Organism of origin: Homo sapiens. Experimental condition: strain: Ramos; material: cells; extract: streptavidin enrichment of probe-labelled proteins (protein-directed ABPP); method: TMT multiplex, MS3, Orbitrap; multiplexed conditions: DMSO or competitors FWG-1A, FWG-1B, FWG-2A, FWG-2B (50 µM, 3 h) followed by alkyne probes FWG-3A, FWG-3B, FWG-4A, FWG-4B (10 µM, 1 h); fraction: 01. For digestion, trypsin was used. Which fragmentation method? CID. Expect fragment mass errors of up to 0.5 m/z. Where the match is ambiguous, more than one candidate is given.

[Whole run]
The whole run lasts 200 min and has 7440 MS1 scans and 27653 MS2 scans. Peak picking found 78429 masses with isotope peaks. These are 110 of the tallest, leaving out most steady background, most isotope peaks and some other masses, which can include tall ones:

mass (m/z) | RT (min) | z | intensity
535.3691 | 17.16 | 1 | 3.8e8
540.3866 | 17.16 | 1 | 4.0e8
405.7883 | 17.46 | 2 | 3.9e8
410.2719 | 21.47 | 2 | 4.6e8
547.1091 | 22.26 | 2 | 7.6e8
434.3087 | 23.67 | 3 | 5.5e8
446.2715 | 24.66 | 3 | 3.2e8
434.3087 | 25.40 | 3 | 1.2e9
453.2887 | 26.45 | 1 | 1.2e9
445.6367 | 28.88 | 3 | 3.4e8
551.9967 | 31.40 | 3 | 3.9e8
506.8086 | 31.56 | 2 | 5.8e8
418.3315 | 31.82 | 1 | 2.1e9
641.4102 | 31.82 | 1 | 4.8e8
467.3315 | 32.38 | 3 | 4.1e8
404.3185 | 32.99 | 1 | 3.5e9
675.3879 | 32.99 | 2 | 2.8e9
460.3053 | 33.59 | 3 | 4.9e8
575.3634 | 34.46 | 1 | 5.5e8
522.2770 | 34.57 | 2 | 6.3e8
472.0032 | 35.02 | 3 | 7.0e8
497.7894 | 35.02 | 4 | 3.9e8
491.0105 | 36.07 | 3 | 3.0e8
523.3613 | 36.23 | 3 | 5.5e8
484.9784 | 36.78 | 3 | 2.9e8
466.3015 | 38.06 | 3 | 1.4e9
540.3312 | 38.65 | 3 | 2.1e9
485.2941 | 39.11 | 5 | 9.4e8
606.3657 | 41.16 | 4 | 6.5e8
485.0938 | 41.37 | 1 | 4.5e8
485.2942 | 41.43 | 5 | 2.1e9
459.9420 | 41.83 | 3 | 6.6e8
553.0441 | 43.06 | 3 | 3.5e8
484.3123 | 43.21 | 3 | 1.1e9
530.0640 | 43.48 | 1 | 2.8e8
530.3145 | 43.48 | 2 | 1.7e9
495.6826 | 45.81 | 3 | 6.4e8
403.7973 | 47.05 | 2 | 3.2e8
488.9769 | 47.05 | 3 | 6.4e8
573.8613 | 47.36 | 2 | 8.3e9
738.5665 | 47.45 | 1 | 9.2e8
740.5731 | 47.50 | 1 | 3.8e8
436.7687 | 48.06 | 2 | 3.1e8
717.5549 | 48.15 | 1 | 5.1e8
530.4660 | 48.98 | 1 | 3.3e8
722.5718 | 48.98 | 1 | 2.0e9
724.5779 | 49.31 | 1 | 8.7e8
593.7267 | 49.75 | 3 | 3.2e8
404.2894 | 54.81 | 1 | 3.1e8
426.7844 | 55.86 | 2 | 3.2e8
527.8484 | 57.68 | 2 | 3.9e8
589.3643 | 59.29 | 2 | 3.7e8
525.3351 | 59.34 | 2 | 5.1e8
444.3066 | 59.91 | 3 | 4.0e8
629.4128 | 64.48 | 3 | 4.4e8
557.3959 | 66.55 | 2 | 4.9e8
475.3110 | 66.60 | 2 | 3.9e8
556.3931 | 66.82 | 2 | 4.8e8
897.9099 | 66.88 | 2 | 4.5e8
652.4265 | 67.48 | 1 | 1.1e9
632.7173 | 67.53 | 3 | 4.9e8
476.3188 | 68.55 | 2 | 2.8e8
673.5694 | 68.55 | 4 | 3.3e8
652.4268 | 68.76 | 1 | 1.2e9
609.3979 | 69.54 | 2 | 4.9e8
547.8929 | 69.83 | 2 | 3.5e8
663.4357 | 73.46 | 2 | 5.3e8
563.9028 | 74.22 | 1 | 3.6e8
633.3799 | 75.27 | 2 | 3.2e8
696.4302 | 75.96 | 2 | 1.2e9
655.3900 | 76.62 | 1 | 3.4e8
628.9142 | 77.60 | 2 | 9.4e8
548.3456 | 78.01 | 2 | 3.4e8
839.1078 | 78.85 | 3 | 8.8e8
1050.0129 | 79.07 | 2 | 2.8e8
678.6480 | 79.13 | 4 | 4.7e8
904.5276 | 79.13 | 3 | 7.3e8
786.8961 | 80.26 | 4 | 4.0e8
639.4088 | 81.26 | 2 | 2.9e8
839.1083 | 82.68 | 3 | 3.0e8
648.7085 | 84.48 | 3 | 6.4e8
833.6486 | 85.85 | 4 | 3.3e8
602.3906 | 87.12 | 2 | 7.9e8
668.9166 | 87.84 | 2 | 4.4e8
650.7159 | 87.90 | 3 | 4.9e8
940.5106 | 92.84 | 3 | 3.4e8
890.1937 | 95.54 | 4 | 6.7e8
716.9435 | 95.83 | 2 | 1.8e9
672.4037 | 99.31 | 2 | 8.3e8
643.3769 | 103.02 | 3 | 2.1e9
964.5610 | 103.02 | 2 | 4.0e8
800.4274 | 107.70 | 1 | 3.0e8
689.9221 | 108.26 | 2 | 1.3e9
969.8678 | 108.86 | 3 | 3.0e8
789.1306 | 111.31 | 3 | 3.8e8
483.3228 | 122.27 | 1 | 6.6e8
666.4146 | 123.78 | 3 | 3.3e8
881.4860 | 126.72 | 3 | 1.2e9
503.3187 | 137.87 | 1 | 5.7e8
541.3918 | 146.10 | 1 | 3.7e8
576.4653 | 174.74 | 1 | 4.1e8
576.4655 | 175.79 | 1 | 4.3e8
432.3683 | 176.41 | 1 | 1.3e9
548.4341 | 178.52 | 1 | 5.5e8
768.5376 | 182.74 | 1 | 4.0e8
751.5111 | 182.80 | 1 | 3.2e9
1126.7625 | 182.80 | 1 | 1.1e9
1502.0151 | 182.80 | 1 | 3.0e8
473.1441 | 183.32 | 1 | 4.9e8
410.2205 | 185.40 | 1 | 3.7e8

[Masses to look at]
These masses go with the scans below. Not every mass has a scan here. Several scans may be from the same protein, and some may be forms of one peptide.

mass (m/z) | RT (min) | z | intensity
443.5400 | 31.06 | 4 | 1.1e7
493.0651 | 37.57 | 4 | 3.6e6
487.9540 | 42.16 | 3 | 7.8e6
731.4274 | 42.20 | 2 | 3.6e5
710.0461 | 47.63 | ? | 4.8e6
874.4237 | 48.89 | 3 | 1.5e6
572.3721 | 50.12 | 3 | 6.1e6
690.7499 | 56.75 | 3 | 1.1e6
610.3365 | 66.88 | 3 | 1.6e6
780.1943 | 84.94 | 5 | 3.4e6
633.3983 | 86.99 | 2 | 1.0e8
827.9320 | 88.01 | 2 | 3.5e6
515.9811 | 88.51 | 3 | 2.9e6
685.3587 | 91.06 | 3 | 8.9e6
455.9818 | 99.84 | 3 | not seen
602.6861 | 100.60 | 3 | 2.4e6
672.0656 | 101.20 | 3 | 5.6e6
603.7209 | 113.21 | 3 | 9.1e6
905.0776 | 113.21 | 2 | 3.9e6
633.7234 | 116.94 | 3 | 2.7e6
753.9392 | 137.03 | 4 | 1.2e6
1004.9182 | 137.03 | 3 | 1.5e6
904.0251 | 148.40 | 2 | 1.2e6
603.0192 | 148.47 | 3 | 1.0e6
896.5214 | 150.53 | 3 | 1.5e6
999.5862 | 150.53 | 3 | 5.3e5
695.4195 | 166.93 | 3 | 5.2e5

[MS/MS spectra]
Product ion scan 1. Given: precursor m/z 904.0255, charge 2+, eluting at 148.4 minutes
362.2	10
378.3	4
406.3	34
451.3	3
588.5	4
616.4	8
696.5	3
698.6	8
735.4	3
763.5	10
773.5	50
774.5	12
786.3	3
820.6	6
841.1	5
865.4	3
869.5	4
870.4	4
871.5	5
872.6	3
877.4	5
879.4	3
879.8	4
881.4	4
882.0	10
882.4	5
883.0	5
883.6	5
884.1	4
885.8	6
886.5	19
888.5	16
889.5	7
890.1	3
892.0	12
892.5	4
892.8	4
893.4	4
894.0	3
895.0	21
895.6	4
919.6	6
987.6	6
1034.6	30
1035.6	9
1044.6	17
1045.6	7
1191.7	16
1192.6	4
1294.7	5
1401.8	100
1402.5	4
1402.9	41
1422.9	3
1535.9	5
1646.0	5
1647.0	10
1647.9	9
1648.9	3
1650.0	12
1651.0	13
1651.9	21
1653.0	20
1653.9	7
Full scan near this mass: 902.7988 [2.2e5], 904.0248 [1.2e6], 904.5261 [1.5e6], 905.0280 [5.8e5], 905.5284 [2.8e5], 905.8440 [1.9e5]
Peaks accounted for: 378.3 -> a1, 406.3 -> b1, 588.5 -> a3, 616.4 -> b3, 735.4 -> a4, 763.5 -> b4, 773.5 -> y6, 774.5 -> y6+i, 820.6 -> b5, 871.5 -> y7-NH3, 872.6 -> y7-NH3+i, 888.5 -> y7, 889.5 -> y7+i, 895.0 -> p-H2O²⁺, 919.6 -> b6, 987.6 -> y8, 1034.6 -> b7, 1035.6 -> b7+i, 1044.6 -> y9, 1045.6 -> y9+i, 1191.7 -> y10, 1192.6 -> y10+i, 1294.7 -> b9, 1401.8 -> y12, 1422.9 -> b10, 1535.9 -> b11
Call: [TMTpro]-TPLFGVDFLQLPR
Reliability: very strong, 99%
From: GEM-interacting protein (GMIP, Q9P107)

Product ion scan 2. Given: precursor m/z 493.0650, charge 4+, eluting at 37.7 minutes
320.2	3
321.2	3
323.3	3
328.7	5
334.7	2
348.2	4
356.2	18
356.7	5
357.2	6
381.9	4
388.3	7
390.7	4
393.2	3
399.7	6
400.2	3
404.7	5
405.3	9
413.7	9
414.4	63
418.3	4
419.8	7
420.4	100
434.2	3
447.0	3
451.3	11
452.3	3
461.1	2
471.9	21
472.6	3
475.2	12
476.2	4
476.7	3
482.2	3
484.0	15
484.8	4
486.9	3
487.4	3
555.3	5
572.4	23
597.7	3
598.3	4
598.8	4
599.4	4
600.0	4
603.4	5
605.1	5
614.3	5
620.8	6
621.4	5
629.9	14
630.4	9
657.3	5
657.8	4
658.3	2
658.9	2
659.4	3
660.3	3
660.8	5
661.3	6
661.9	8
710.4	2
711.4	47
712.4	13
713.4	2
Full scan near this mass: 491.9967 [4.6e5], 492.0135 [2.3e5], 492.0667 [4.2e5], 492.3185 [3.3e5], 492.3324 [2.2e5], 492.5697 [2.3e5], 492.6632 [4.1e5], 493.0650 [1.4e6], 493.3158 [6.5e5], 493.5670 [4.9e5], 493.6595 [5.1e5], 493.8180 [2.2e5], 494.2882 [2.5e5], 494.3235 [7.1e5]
Peaks accounted for: 356.2 -> y3²⁺, 413.7 -> b5²⁺, 418.3 -> b1, 420.4 -> b6³⁺, 451.3 -> y1, 452.3 -> y1+i, 555.3 -> b2, 572.4 -> y4²⁺, 614.3 -> y2, 629.9 -> b6²⁺, 711.4 -> y3, 712.4 -> y3+i
Call: [TMTpro]-IHTGIK[TMTpro]PYK[TMTpro]
Reliability: strong, 85%
Lower-ranked matches: [TMTpro]-LHTGIK[TMTpro]PYK[TMTpro] (very weak, 10%)
Mass alone cannot separate the I and L versions.
From: Zinc finger protein 121 (ZNF121, P58317) (or a close relative)

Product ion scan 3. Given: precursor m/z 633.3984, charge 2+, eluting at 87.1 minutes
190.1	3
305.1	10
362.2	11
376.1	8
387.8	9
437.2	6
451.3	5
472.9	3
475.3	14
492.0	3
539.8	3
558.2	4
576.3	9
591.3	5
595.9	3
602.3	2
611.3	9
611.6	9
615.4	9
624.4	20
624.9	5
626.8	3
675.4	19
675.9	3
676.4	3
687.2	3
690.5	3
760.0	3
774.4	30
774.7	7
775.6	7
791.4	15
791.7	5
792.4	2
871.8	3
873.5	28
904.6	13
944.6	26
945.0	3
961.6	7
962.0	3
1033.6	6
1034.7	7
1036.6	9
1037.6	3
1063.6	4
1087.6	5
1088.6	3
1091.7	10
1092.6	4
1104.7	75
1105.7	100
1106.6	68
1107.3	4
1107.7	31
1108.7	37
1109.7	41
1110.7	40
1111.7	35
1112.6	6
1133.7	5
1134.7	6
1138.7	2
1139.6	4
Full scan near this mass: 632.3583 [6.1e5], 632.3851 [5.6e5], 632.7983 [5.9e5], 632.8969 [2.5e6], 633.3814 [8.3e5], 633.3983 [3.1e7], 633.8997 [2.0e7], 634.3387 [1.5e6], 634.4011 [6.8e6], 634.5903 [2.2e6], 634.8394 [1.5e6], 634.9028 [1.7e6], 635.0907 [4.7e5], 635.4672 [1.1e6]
Peaks accounted for: 305.1 -> y2-NH3, 362.2 -> b1, 376.1 -> y3-NH3, 475.3 -> b2, 558.2 -> b3-H2O, 576.3 -> b3, 591.3 -> y5, 624.4 -> p-H2O²⁺, 675.4 -> b4, 690.5 -> y6, 774.4 -> b5 or y7-NH3, 791.4 -> y7, 873.5 -> b6, 904.6 -> y8, 944.6 -> b7, 1091.7 -> b8, 1092.6 -> b8+i
Call: [TMTpro]-GLTVVVAFR
Reliability: very strong, 99%
From: Farnesyl pyrophosphate synthase (FDPS, P14324)

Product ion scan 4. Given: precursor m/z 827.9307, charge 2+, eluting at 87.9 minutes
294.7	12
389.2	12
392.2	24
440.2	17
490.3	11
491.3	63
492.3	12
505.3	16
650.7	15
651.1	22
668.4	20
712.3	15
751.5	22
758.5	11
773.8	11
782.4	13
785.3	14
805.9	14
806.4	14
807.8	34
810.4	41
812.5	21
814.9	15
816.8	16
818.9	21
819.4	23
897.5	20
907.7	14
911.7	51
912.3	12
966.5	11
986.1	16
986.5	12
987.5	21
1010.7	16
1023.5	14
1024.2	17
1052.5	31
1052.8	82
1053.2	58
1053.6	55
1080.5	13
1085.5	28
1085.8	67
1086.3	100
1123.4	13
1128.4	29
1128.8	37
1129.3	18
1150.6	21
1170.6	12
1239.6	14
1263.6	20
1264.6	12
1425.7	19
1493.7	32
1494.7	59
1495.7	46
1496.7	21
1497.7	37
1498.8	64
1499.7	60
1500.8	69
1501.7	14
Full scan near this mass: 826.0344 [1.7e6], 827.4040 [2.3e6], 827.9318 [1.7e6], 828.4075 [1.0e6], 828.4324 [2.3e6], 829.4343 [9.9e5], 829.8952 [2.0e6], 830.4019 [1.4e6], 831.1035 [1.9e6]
Peaks accounted for: 392.2 -> b1, 505.3 -> b2, 668.4 -> b3, 751.5 -> b4-H2O, 758.5 -> y5, 818.9 -> p-H2O²⁺, 897.5 -> b5, 987.5 -> y7, 1010.7 -> b6, 1150.6 -> y8, 1170.6 -> b7, 1263.6 -> y9, 1264.6 -> y9+i
Call: [TMTpro]-SLYTQLC[Carbamidomethyl]FYR
Reliability: strong, 90%
From: DNA polymerase alpha catalytic subunit (POLA1, P09884)

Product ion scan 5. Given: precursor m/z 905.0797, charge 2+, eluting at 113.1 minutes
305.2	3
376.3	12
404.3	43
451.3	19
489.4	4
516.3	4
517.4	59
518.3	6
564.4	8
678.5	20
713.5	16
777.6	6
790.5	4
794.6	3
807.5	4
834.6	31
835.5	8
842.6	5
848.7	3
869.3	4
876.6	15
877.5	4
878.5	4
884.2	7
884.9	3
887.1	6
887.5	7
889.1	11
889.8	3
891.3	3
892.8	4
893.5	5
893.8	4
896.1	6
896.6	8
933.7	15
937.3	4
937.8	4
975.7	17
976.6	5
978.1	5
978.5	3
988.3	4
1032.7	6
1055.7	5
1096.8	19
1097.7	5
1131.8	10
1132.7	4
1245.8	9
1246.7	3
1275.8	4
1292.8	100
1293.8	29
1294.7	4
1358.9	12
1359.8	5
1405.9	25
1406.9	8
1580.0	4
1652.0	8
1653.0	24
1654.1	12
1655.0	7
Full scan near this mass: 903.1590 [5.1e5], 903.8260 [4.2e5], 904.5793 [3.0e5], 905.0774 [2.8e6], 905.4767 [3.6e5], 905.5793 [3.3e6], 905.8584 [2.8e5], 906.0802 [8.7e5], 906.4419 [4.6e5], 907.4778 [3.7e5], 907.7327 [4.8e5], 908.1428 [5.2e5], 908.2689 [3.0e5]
Peaks accounted for: 376.3 -> a1, 404.3 -> b1, 451.3 -> y1, 489.4 -> a2, 517.4 -> b2, 518.3 -> b2+i, 564.4 -> y2, 678.5 -> y3, 713.5 -> b4, 777.6 -> y4, 834.6 -> y5, 835.5 -> y5+i, 848.7 -> a5, 876.6 -> b5, 877.5 -> b5+i, 896.1 -> p-H2O²⁺, 933.7 -> y6, 975.7 -> b6, 976.6 -> b6+i, 1032.7 -> b7, 1096.8 -> y7, 1097.7 -> y7+i, 1131.8 -> b8, 1132.7 -> b8+i, 1245.8 -> b9, 1246.7 -> b9+i, 1275.8 -> y9-NH3, 1292.8 -> y9, 1293.8 -> y9+i, 1358.9 -> b10, 1359.8 -> b10+i, 1405.9 -> y10, 1406.9 -> y10+i
Call: [TMTpro]-VIPVYVGVNIK[TMTpro]
Reliability: very strong, 99%
From: Krev interaction trapped protein 1 (KRIT1, O00522)

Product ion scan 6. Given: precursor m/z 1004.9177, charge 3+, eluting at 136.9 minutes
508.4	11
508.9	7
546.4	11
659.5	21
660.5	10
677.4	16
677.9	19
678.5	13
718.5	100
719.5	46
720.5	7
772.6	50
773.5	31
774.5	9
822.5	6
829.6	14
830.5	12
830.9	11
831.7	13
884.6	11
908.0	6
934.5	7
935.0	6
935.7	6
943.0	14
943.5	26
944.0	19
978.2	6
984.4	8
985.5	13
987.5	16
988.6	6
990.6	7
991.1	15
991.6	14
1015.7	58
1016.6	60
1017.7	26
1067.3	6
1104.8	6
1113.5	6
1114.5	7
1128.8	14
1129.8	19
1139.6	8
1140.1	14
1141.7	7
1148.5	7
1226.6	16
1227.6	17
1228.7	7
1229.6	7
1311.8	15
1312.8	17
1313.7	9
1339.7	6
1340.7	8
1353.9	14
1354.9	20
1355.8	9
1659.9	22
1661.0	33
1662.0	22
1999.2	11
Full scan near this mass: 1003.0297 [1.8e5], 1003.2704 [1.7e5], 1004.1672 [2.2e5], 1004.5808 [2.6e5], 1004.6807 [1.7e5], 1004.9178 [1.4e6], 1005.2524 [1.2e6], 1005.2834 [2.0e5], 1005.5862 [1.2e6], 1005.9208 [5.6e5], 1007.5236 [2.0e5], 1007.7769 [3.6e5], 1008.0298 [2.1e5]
Peaks accounted for: 508.4 -> y7²⁺, 546.4 -> b2, 659.5 -> b3, 660.5 -> b3+i, 677.4 -> y11²⁺, 718.5 -> y4, 719.5 -> y4+i, 772.6 -> b4, 773.5 -> b4+i, 829.6 -> b5, 830.9 -> b14²⁺, 831.7 -> y5, 943.5 -> b17²⁺, 978.2 -> y18-H2O²⁺, 987.5 -> y18²⁺, 990.6 -> b18-H2O²⁺, 1015.7 -> y7, 1128.8 -> y8, 1141.7 -> b8, 1148.5 -> b21²⁺, 1311.8 -> b10, 1353.9 -> y11, 1659.9 -> b14
Call: [TMTpro]-QILLGPNTGLSGGM[Oxidation]PGALPSLPGK[TMTpro]I
Reliability: very strong, 99%
From: Mitochondrial import receptor subunit TOM22 homolog (TOMM22, Q9NS69)

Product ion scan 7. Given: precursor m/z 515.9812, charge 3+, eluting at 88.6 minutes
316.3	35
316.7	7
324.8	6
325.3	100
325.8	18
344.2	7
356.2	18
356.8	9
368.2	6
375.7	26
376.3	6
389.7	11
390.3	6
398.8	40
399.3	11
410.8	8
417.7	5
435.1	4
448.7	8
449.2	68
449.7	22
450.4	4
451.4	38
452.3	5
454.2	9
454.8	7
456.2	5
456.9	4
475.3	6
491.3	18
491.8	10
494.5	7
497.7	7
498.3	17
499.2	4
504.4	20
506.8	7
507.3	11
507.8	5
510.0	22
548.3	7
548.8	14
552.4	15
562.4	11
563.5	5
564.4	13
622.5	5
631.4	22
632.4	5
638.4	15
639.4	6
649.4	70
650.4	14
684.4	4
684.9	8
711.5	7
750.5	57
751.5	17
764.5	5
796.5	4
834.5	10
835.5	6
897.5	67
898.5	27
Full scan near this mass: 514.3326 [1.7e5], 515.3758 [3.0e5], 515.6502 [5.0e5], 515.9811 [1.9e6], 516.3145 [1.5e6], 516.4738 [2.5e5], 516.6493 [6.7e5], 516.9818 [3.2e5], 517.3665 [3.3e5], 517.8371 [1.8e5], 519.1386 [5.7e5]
Peaks accounted for: 325.3 -> y3²⁺, 375.7 -> b4²⁺, 389.7 -> y4-H2O²⁺, 398.8 -> y4²⁺, 449.2 -> b5²⁺, 451.4 -> y1, 452.3 -> y1+i, 475.3 -> b2, 510.0 -> p-H2O³⁺, 548.8 -> b7²⁺, 552.4 -> y2, 622.5 -> b3, 631.4 -> y3-H2O, 649.4 -> y3, 650.4 -> y3+i, 750.5 -> b4, 751.5 -> b4+i, 796.5 -> y4, 897.5 -> b5, 898.5 -> b5+i
Call: [TMTpro]-VAFQFPTK[TMTpro]
Reliability: very strong, 99%
From: Cell division cycle-associated 7-like protein (CDCA7L, Q96GN5)

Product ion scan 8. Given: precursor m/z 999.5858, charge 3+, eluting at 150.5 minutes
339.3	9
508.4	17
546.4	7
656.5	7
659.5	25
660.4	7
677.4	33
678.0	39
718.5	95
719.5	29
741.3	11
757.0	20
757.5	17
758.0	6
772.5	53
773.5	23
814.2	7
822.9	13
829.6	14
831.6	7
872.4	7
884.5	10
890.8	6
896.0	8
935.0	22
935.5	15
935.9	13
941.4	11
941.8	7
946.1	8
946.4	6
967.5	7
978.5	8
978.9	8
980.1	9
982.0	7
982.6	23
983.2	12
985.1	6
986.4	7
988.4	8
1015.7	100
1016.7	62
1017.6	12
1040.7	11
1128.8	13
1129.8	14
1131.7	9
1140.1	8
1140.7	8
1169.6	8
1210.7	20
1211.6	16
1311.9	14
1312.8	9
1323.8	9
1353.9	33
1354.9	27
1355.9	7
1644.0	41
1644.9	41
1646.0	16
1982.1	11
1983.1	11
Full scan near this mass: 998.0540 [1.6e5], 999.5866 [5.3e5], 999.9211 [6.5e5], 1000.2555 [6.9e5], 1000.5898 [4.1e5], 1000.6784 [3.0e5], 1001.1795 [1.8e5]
Against scan 6, this peptide measures about 16.00 Da lighter. The peaks in common include scan 6's b10, y4, y5, y7, y7²⁺, y8, y11 and y11²⁺. Moved by the same mass, divided by the ion's charge: scan 6's b14 to 1644.0, b14²⁺ to 822.9, b17²⁺ to 935.0, b21²⁺ to 1140.1.
Peaks accounted for: 508.4 -> y7²⁺, 656.5 -> b10²⁺, 659.5 -> b3, 660.4 -> b3+i, 677.4 -> y11²⁺, 718.5 -> y4, 719.5 -> y4+i, 757.0 -> b13²⁺, 772.5 -> b4, 773.5 -> b4+i, 822.9 -> b14²⁺, 829.6 -> b5, 831.6 -> y5, 935.0 -> b17²⁺, 978.9 -> y18²⁺, 982.6 -> b18-H2O²⁺, 1015.7 -> y7, 1016.7 -> y7+i, 1040.7 -> b7, 1128.8 -> y8, 1140.1 -> b21²⁺, 1169.6 -> y22²⁺, 1311.9 -> b10, 1312.8 -> b10+i, 1353.9 -> y11, 1354.9 -> y11+i, 1644.0 -> b14, 1644.9 -> b14+i, 1982.1 -> b18, 1983.1 -> b18+i
Call: [TMTpro]-QILLGPNTGLSGGMPGALPSLPGK[TMTpro]I
Reliability: strong, 90%
From: Mitochondrial import receptor subunit TOM22 homolog (TOMM22, Q9NS69)

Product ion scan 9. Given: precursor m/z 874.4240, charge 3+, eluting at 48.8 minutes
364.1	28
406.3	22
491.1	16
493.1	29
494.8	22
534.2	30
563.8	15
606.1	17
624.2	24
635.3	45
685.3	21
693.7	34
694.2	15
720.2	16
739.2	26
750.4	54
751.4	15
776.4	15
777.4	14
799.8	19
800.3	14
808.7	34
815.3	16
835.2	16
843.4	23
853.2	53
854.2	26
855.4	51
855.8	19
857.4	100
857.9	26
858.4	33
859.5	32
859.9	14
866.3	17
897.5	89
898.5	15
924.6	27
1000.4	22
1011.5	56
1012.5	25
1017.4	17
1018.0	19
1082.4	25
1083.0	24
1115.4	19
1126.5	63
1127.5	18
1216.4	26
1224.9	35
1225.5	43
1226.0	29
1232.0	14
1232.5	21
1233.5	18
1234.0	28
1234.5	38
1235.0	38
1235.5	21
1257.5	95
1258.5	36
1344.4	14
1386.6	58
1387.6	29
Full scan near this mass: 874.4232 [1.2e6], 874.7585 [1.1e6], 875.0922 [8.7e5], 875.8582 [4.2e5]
Peaks accounted for: 406.3 -> y10³⁺, 494.8 -> y8²⁺, 776.4 -> b5, 815.3 -> y7-NH3, 1017.4 -> b16²⁺
Call: [TMTpro]-GVEGELGNEESLDRNEEGLDR
Reliability: weak, 60%
Lower-ranked matches: [TMTpro]-C[Carbamidomethyl]AAIPSLLNAAC[Carbamidomethyl]SEQDSEPGAR (very weak, 5%)
Different peptides fit this precursor.
From: A-kinase anchor protein 1, mitochondrial (AKAP1, Q92667), if the peptide is right

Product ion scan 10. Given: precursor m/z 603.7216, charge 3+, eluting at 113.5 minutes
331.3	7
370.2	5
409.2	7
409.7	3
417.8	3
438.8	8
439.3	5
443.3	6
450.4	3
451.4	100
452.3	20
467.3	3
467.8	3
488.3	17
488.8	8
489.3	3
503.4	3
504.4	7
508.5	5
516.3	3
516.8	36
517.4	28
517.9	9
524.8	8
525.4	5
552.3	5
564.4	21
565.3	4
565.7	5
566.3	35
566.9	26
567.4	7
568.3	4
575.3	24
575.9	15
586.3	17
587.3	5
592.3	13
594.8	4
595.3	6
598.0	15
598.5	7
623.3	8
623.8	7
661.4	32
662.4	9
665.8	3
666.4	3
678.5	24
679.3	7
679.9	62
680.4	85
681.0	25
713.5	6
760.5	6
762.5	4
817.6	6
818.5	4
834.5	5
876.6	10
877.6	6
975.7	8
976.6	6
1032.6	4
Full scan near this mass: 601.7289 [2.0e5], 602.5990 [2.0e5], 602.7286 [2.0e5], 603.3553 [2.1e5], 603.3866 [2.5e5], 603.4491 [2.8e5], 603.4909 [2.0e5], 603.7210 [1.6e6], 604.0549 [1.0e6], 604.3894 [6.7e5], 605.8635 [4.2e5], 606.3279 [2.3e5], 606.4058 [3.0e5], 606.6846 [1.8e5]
Same neutral mass as scan 5, in a different charge state and at about the same time. The peaks in common include that scan's b4, b5, b6, b7, y1, y2, y3 and y5.
Peaks accounted for: 417.8 -> y5²⁺, 438.8 -> b5²⁺, 451.4 -> y1, 452.3 -> y1+i, 488.3 -> b6²⁺, 516.8 -> b7²⁺, 517.4 -> b2, 564.4 -> y2, 565.3 -> y2+i, 566.3 -> b8²⁺, 598.0 -> p-H2O³⁺, 598.5 -> y8²⁺, 661.4 -> y3-NH3, 662.4 -> y3-NH3+i, 678.5 -> y3, 679.3 -> y3+i, 680.4 -> b10²⁺, 713.5 -> b4, 760.5 -> y4-NH3, 834.5 -> y5, 876.6 -> b5, 877.6 -> b5+i, 975.7 -> b6, 976.6 -> b6+i, 1032.6 -> b7
Call: [TMTpro]-VIPVYVGVNIK[TMTpro]
Reliability: very strong, 99%
From: Krev interaction trapped protein 1 (KRIT1, O00522)

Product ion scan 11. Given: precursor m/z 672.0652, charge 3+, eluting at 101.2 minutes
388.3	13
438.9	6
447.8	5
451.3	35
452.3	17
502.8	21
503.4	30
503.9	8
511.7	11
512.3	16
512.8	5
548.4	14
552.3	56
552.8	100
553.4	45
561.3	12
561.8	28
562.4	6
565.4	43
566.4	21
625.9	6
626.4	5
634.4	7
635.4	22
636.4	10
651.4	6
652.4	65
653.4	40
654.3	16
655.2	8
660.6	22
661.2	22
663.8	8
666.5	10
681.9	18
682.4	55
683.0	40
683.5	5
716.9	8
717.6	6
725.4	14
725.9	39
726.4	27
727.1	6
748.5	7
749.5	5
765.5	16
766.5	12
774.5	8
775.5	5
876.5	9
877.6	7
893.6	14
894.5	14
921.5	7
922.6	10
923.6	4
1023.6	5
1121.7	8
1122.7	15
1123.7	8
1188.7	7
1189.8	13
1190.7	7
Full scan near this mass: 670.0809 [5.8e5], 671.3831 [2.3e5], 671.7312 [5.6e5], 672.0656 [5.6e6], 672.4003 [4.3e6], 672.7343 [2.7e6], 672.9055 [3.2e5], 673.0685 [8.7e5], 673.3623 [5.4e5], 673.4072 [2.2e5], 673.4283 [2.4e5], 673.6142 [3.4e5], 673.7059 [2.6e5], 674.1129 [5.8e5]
Peaks accounted for: 451.3 -> y1, 502.8 -> b7-H2O²⁺, 511.7 -> b7²⁺, 548.4 -> y2-NH3, 552.3 -> b8-H2O²⁺, 561.3 -> b8²⁺, 565.4 -> y2, 566.4 -> y2+i, 634.4 -> y3-H2O, 635.4 -> y3-NH3, 636.4 -> y3-NH3+i, 652.4 -> y3, 681.9 -> b10²⁺, 725.9 -> b11²⁺, 748.5 -> y4-NH3, 765.5 -> y4, 774.5 -> b5, 775.5 -> b5+i, 876.5 -> y5-NH3, 893.6 -> y5, 921.5 -> b6, 1121.7 -> b8
Call: [TMTpro]-ASPLTFTVQLSNK[TMTpro]
Reliability: very strong, 99%
From: DNA polymerase alpha catalytic subunit (POLA1, P09884)

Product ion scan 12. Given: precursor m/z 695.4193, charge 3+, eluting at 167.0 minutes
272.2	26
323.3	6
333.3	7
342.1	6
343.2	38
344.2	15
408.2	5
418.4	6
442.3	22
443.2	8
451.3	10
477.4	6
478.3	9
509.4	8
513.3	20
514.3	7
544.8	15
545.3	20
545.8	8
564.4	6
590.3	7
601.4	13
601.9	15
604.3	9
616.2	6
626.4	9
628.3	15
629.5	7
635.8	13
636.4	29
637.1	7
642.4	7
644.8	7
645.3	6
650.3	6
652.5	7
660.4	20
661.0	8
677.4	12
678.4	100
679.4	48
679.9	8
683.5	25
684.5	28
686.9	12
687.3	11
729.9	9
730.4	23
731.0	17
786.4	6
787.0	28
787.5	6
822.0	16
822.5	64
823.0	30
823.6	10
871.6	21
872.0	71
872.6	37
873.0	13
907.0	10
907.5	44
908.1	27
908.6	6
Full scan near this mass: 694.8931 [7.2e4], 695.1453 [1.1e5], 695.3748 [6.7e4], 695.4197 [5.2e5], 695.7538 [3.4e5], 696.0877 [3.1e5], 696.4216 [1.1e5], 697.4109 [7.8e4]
Peaks accounted for: 272.2 -> y2, 343.2 -> y3, 418.4 -> b1, 442.3 -> y4, 443.2 -> y4+i, 513.3 -> y5, 514.3 -> y5+i, 601.4 -> b8²⁺, 626.4 -> y6, 644.8 -> b9²⁺, 683.5 -> y7, 730.4 -> b11²⁺, 787.0 -> b12²⁺, 822.0 -> b13²⁺, 871.6 -> b14²⁺, 907.5 -> b15²⁺
Call: [TMTpro]-LPIPEYALSLGLAVAPR
Reliability: strong, 90%
From: Probable ATP-dependent RNA helicase DDX10 (DDX10, Q13206)

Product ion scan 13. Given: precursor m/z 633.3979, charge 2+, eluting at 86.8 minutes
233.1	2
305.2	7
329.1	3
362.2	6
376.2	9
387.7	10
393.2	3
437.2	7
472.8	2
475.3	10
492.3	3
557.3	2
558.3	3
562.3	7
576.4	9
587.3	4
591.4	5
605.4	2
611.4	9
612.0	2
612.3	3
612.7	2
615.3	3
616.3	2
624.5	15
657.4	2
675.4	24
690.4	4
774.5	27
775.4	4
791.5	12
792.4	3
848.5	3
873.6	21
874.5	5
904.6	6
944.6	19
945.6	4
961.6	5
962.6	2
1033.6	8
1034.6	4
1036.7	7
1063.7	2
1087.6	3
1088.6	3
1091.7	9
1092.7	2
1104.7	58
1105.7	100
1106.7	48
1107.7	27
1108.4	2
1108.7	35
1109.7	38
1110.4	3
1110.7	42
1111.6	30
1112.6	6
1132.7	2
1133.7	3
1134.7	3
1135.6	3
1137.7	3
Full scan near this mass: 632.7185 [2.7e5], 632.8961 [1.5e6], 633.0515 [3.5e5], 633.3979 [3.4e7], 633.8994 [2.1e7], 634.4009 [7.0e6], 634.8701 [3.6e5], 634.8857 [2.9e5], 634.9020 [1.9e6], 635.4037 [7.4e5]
Same precursor as scan 3 and at about the same time. The peaks in common include that scan's b4, b6, b7, b8, y5, y6, y7 and y8.
Peaks accounted for: 305.2 -> y2-NH3, 362.2 -> b1, 376.2 -> y3-NH3, 393.2 -> y3, 475.3 -> b2, 492.3 -> y4, 558.3 -> b3-H2O, 576.4 -> b3, 591.4 -> y5, 624.5 -> p-H2O²⁺, 657.4 -> b4-H2O, 675.4 -> b4, 690.4 -> y6, 774.5 -> b5, 775.4 -> b5+i, 791.5 -> y7, 792.4 -> y7+i, 873.6 -> b6, 874.5 -> b6+i, 904.6 -> y8, 944.6 -> b7, 945.6 -> b7+i, 1063.7 -> a8, 1091.7 -> b8, 1092.7 -> b8+i
Call: [TMTpro]-GLTVVVAFR
Reliability: very strong, 99%
From: Farnesyl pyrophosphate synthase (FDPS, P14324)

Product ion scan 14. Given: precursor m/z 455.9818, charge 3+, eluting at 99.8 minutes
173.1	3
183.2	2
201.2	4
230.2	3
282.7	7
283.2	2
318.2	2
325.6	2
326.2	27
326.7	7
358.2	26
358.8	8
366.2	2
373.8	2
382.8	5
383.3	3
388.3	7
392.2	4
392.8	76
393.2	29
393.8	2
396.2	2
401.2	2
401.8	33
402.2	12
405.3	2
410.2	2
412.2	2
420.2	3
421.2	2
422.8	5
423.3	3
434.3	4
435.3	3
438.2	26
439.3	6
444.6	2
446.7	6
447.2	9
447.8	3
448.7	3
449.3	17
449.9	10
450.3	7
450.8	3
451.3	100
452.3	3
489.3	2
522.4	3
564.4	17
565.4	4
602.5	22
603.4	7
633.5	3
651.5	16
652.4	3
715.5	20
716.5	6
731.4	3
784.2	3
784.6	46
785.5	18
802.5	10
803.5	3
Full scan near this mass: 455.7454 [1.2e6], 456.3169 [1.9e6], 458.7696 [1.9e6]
Peaks accounted for: 326.2 -> y3²⁺, 358.2 -> b4²⁺, 382.8 -> y4²⁺, 392.8 -> b5-H2O²⁺, 401.8 -> b5²⁺, 449.3 -> b6-H2O²⁺, 451.3 -> y1, 452.3 -> y1+i, 489.3 -> b2, 564.4 -> y2, 565.4 -> y2+i, 602.5 -> b3, 603.4 -> b3+i, 633.5 -> y3-H2O, 651.5 -> y3, 652.4 -> y3+i, 715.5 -> b4, 716.5 -> b4+i, 784.6 -> b5-H2O, 785.5 -> b5-H2O+i, 802.5 -> b5, 803.5 -> b5+i
Call: [TMTpro]-ALLISLK[TMTpro]
Reliability: strong, 85%
Lower-ranked matches: [TMTpro]-ALLLSLK[TMTpro] (very weak, 10%)
Mass alone cannot separate the I and L versions.
From: Krev interaction trapped protein 1 (KRIT1, O00522) (or a close relative)

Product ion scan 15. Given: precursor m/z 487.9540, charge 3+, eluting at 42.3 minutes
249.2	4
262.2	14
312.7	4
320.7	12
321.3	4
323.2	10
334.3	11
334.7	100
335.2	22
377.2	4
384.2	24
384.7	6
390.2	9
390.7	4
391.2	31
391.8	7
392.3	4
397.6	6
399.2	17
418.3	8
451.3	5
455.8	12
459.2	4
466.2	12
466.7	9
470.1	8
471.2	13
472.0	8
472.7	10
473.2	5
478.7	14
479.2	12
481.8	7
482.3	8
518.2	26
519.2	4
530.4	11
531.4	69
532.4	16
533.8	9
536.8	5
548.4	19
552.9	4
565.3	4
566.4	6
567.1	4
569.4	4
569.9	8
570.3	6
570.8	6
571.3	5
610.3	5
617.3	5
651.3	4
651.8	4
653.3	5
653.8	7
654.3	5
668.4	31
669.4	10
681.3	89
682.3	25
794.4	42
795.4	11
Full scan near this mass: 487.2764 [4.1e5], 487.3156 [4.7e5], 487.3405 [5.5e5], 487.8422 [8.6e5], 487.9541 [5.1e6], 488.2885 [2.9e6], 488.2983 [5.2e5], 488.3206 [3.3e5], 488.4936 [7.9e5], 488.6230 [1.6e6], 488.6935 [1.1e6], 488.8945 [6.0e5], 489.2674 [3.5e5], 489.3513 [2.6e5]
Peaks accounted for: 262.2 -> y2, 334.7 -> b3²⁺, 390.2 -> y3, 391.2 -> b4²⁺, 397.6 -> y6²⁺, 418.3 -> b1, 466.2 -> y7²⁺, 472.7 -> b5²⁺, 518.2 -> y4, 519.2 -> y4+i, 531.4 -> b2, 532.4 -> b2+i, 536.8 -> b6²⁺, 668.4 -> b3, 669.4 -> b3+i, 681.3 -> y5, 682.3 -> y5+i, 794.4 -> y6, 795.4 -> y6+i
Call: [TMTpro]-LLHIYQQSR
Reliability: very strong, 99%
From: RAS guanyl-releasing protein 2 (RASGRP2, Q7LDG7)

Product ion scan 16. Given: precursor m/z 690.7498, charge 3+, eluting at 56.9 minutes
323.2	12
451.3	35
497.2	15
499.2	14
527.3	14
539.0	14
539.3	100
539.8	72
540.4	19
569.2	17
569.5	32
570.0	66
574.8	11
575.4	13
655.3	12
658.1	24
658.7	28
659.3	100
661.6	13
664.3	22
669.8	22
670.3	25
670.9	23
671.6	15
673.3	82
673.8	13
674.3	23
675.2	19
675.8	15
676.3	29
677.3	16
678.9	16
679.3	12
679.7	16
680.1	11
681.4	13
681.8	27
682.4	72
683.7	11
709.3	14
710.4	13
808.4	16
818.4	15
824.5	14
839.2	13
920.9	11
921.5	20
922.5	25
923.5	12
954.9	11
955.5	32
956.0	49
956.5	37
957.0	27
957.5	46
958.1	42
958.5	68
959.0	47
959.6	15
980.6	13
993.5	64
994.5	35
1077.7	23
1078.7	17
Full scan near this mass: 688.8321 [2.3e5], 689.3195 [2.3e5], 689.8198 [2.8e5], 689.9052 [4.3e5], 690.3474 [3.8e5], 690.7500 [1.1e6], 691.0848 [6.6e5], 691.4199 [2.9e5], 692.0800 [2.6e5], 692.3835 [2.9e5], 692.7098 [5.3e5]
Peaks accounted for: 451.3 -> y1, 497.2 -> b6²⁺, 539.3 -> y4²⁺, 575.4 -> y5²⁺, 681.8 -> y7²⁺, 709.3 -> b3, 808.4 -> b4, 922.5 -> b5, 923.5 -> b5+i, 980.6 -> y3, 993.5 -> b6, 994.5 -> b6+i, 1077.7 -> y4, 1078.7 -> y4+i
Call: [TMTpro]-MLC[Carbamidomethyl]VNAPPK[TMTpro]K[TMTpro]
Reliability: very strong, 99%
From: Protein FAM98A (FAM98A, Q8NCA5)

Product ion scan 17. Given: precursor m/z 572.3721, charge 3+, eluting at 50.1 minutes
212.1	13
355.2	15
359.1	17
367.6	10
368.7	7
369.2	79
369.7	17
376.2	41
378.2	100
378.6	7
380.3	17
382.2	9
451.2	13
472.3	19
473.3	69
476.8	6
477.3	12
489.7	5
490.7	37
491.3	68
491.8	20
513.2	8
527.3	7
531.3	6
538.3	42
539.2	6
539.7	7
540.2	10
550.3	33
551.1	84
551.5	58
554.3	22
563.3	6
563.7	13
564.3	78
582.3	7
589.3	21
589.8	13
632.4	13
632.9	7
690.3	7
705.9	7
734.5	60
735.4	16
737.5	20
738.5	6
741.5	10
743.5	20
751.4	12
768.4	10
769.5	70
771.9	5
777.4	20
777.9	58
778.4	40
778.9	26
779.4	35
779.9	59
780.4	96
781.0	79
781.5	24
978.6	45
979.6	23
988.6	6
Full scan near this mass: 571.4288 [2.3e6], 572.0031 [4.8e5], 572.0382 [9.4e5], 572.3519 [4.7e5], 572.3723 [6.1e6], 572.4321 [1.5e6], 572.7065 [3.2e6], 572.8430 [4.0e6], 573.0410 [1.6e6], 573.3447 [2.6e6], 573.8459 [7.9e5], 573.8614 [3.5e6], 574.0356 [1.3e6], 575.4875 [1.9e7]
Peaks accounted for: 367.6 -> y4²⁺, 369.2 -> b1²⁺, 451.2 -> y1, 489.7 -> y6²⁺, 491.3 -> b3²⁺, 538.3 -> y2, 539.2 -> y2+i, 540.2 -> b4²⁺, 589.3 -> b5²⁺, 632.9 -> b6²⁺, 734.5 -> y4, 735.4 -> y4+i, 737.5 -> b1, 738.5 -> b1+i, 978.6 -> y6, 979.6 -> y6+i
Call: [TMTpro]-K[TMTpro]PFPVSK[TMTpro]
Reliability: very strong, 98%
From: TATA box-binding protein-associated factor RNA polymerase I subunit B (TAF1B, Q53T94)

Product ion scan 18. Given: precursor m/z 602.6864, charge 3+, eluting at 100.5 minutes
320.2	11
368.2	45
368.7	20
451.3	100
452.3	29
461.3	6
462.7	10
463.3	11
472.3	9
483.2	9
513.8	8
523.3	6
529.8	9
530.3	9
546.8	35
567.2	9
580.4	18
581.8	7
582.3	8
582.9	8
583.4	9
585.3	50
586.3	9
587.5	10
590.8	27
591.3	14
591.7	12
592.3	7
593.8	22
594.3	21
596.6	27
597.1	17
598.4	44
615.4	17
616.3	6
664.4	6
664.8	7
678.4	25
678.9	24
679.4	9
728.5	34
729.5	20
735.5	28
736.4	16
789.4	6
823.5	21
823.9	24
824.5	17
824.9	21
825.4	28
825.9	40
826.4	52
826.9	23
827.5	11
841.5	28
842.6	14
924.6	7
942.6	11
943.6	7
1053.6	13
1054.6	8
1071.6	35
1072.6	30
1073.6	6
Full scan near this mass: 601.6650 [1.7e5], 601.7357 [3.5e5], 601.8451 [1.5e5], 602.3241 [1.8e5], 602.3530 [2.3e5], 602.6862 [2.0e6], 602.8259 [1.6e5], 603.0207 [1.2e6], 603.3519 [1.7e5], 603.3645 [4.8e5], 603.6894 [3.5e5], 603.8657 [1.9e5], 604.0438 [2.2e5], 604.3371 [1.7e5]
Peaks accounted for: 368.2 -> y3²⁺, 451.3 -> y1, 472.3 -> b5²⁺, 483.2 -> y5²⁺, 580.4 -> y2-H2O, 598.4 -> y2, 615.4 -> b2, 616.3 -> b2+i, 678.9 -> b8²⁺, 728.5 -> b3, 729.5 -> b3+i, 735.5 -> y3, 736.4 -> y3+i, 841.5 -> b4, 842.6 -> b4+i, 924.6 -> b5-H2O, 942.6 -> b5, 943.6 -> b5+i, 1053.6 -> b6-H2O, 1054.6 -> b6-H2O+i, 1071.6 -> b6, 1072.6 -> b6+i
Call: [TMTpro]-FYLLTEHFK[TMTpro]
Reliability: very strong, 99%
From: Zinc finger protein 121 (ZNF121, P58317)

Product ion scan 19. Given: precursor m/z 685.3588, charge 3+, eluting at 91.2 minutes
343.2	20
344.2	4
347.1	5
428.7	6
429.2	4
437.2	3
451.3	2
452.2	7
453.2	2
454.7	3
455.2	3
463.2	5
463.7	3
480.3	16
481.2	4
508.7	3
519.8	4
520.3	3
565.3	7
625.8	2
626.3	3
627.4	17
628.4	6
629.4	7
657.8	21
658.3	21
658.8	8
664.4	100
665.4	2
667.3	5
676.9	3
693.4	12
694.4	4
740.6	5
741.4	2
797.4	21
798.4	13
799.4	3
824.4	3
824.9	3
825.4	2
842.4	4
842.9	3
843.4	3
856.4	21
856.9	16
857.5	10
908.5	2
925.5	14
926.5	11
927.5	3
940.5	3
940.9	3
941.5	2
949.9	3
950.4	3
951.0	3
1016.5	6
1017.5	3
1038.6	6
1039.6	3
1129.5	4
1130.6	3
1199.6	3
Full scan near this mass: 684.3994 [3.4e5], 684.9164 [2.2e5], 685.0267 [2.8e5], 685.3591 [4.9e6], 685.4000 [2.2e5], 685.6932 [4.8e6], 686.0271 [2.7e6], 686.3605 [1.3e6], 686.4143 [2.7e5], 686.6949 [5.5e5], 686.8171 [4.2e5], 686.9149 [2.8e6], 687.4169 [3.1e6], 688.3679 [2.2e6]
Peaks accounted for: 343.2 -> y3, 452.2 -> b1, 453.2 -> b1+i, 480.3 -> y4, 481.2 -> y4+i, 519.8 -> y9²⁺, 565.3 -> b2, 627.4 -> y5, 628.4 -> y5+i, 629.4 -> b7²⁺, 657.8 -> b8²⁺, 693.4 -> b3, 694.4 -> b3+i, 740.6 -> y6, 741.4 -> y6+i, 797.4 -> y7, 798.4 -> y7+i, 856.4 -> b4 or b11²⁺, 925.5 -> y8, 940.5 -> b13²⁺, 1016.5 -> b5, 1017.5 -> b5+i, 1038.6 -> y9, 1039.6 -> y9+i, 1129.5 -> b6, 1130.6 -> b6+i
Call: [TMTpro]-M[Oxidation]LQYC[Carbamidomethyl]LQGLFHPAR
Reliability: very strong, 99%
From: Splicing factor 3B subunit 1 (SF3B1, O75533)

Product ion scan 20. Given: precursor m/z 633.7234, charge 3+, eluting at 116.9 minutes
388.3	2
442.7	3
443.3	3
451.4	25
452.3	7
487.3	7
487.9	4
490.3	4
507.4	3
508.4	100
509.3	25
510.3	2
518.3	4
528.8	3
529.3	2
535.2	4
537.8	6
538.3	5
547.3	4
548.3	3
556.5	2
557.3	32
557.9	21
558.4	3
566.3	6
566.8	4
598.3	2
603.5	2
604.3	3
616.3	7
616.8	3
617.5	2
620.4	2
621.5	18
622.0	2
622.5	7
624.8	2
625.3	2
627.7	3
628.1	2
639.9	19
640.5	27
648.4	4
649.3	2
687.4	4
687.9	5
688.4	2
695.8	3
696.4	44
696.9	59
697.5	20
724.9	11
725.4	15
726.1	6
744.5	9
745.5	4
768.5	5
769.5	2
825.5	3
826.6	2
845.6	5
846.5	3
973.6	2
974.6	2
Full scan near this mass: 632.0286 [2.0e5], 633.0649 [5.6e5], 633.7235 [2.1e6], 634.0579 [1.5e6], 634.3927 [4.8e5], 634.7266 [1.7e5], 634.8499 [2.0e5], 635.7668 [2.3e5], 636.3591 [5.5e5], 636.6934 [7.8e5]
Peaks accounted for: 451.4 -> y1, 452.3 -> y1+i, 487.3 -> b7²⁺, 508.4 -> y2, 509.3 -> y2+i, 518.3 -> b2, 557.3 -> b9-H2O²⁺, 621.5 -> y3, 639.9 -> b10²⁺, 696.9 -> b11²⁺, 725.4 -> b12²⁺, 744.5 -> b4, 745.5 -> b4+i, 768.5 -> y4, 769.5 -> y4+i, 825.5 -> y5, 826.6 -> y5+i, 845.6 -> b5, 973.6 -> b7
Call: [TMTpro]-NVLLTGATGFLGK[TMTpro]
Reliability: very strong, 99%
From: Fatty acyl-CoA reductase 1 (FAR1, Q8WVX9)

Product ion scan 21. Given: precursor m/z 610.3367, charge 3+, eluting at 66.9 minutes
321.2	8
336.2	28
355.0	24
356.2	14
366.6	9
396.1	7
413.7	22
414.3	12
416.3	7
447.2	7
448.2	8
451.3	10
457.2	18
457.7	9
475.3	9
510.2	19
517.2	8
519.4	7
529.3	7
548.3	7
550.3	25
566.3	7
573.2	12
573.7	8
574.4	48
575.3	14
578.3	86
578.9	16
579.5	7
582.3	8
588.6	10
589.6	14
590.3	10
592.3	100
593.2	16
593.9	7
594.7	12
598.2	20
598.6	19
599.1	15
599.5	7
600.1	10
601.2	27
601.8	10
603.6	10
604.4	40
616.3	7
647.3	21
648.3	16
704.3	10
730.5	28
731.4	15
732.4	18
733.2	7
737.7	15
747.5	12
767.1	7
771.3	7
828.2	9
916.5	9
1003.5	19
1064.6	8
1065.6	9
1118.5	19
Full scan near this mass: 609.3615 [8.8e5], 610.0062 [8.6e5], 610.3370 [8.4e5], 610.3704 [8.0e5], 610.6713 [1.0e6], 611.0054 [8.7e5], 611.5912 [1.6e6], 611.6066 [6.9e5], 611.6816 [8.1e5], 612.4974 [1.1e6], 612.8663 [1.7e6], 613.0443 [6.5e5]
Peaks accounted for: 416.3 -> y3, 447.2 -> a2, 457.7 -> b6²⁺, 475.3 -> b2, 529.3 -> y4, 550.3 -> b7²⁺, 574.4 -> b3, 575.3 -> b3+i, 604.4 -> p-H2O³⁺, 616.3 -> y5, 730.5 -> y6, 731.4 -> y6+i, 771.3 -> b11²⁺, 828.2 -> b12²⁺, 916.5 -> y7, 1003.5 -> y8, 1118.5 -> y9
Call: [TMTpro]-GLVHDSWNSLQLR
Reliability: very strong, 99%
From: All trans-polyprenyl-diphosphate synthase PDSS2 (PDSS2, Q86YH6)

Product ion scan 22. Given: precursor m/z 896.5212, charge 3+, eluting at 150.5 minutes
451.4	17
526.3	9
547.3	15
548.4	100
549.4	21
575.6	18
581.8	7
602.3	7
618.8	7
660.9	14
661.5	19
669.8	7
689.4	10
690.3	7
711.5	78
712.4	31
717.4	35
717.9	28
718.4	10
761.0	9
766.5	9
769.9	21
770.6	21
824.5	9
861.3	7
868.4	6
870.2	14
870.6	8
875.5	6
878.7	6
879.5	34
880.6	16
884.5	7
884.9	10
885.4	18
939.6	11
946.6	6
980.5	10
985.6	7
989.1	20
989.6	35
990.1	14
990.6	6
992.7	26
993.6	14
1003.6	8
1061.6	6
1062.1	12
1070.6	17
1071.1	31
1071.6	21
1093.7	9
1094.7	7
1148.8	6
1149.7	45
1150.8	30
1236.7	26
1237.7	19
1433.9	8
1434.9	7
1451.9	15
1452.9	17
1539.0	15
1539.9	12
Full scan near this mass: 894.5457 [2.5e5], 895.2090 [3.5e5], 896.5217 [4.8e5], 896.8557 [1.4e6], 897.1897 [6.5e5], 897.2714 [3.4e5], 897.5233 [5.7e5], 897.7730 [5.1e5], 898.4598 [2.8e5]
Peaks accounted for: 451.4 -> y1, 547.3 -> b7²⁺, 548.4 -> y2, 549.4 -> y2+i, 575.6 -> y7²⁺, 618.8 -> y8²⁺, 660.9 -> b10-H2O²⁺, 669.8 -> b10²⁺, 711.5 -> y3, 712.4 -> y3+i, 761.0 -> b12-H2O²⁺, 766.5 -> b4, 769.9 -> b12²⁺, 824.5 -> y4, 875.5 -> b14²⁺, 879.5 -> b5, 880.6 -> b5+i, 939.6 -> y5, 989.1 -> b16²⁺, 992.7 -> b6, 993.6 -> b6+i, 1061.6 -> b17-H2O²⁺, 1071.1 -> b17²⁺, 1093.7 -> b7, 1094.7 -> b7+i, 1149.7 -> y7, 1150.8 -> y7+i, 1236.7 -> y8, 1451.9 -> b11, 1539.0 -> b12, 1539.9 -> b12+i
Call: [TMTpro]-FQSVIITSGTLSPLDIYPK[TMTpro]
Reliability: very strong, 99%
From: General transcription and DNA repair factor IIH helicase subunit XPD (ERCC2, P18074)

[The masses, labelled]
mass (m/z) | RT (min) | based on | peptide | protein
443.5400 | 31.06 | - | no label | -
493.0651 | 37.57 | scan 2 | [TMTpro]-IHTGIK[TMTpro]PYK[TMTpro] | ZNF121 (or a close relative)
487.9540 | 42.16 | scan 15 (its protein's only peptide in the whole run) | [TMTpro]-LLHIYQQSR | RASGRP2 (rests on one peptide)
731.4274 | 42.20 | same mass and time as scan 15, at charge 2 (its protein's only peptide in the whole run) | [TMTpro]-LLHIYQQSR | RASGRP2 (rests on one peptide)
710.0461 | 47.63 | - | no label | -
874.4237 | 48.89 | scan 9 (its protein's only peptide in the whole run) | [TMTpro]-GVEGELGNEESLDRNEEGLDR (uncertain) | AKAP1, if the peptide is right (rests on one peptide)
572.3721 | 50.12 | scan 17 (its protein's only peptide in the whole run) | [TMTpro]-K[TMTpro]PFPVSK[TMTpro] | TAF1B (rests on one peptide)
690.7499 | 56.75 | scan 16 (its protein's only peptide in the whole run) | [TMTpro]-MLC[Carbamidomethyl]VNAPPK[TMTpro]K[TMTpro] | FAM98A (rests on one peptide)
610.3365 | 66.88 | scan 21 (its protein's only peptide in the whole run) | [TMTpro]-GLVHDSWNSLQLR | PDSS2 (rests on one peptide)
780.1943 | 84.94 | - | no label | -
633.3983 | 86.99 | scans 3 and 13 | [TMTpro]-GLTVVVAFR | FDPS
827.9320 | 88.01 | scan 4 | [TMTpro]-SLYTQLC[Carbamidomethyl]FYR | POLA1
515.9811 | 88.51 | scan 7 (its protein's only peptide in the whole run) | [TMTpro]-VAFQFPTK[TMTpro] | CDCA7L (rests on one peptide)
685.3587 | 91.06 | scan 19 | [TMTpro]-M[Oxidation]LQYC[Carbamidomethyl]LQGLFHPAR | SF3B1
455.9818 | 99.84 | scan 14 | [TMTpro]-ALLISLK[TMTpro] | KRIT1 (or a close relative)
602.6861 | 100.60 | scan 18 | [TMTpro]-FYLLTEHFK[TMTpro] | ZNF121
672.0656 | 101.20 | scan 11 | [TMTpro]-ASPLTFTVQLSNK[TMTpro] | POLA1
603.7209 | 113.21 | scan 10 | [TMTpro]-VIPVYVGVNIK[TMTpro] | KRIT1
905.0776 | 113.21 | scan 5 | [TMTpro]-VIPVYVGVNIK[TMTpro] | KRIT1
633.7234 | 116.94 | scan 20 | [TMTpro]-NVLLTGATGFLGK[TMTpro] | FAR1
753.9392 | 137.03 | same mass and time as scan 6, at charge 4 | [TMTpro]-QILLGPNTGLSGGM[Oxidation]PGALPSLPGK[TMTpro]I | TOMM22
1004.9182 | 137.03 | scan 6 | [TMTpro]-QILLGPNTGLSGGM[Oxidation]PGALPSLPGK[TMTpro]I | TOMM22
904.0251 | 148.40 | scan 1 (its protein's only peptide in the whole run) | [TMTpro]-TPLFGVDFLQLPR | GMIP (rests on one peptide)
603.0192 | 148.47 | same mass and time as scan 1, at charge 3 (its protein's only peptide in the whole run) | [TMTpro]-TPLFGVDFLQLPR | GMIP (rests on one peptide)
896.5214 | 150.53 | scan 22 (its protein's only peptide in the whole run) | [TMTpro]-FQSVIITSGTLSPLDIYPK[TMTpro] | ERCC2 (rests on one peptide)
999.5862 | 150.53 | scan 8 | [TMTpro]-QILLGPNTGLSGGMPGALPSLPGK[TMTpro]I | TOMM22
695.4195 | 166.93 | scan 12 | [TMTpro]-LPIPEYALSLGLAVAPR | DDX10

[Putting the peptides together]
- Scans 2 and 18: 2 peptides of Zinc finger protein 121 (ZNF121, P58317). These scans cover residues 240-248 and 277-285 of its 390 residues. 1 of the peptides could also come from a close relative.
- Scans 4 and 11: 2 peptides of DNA polymerase alpha catalytic subunit (POLA1, P09884). These scans cover residues 1317-1329 and 1387-1396 of its 1462 residues.
- Scans 5, 10 and 14: 2 peptides of Krev interaction trapped protein 1 (KRIT1, O00522). These scans cover residues 655-665 and 676-682 of its 736 residues. 1 of the peptides could also come from a close relative.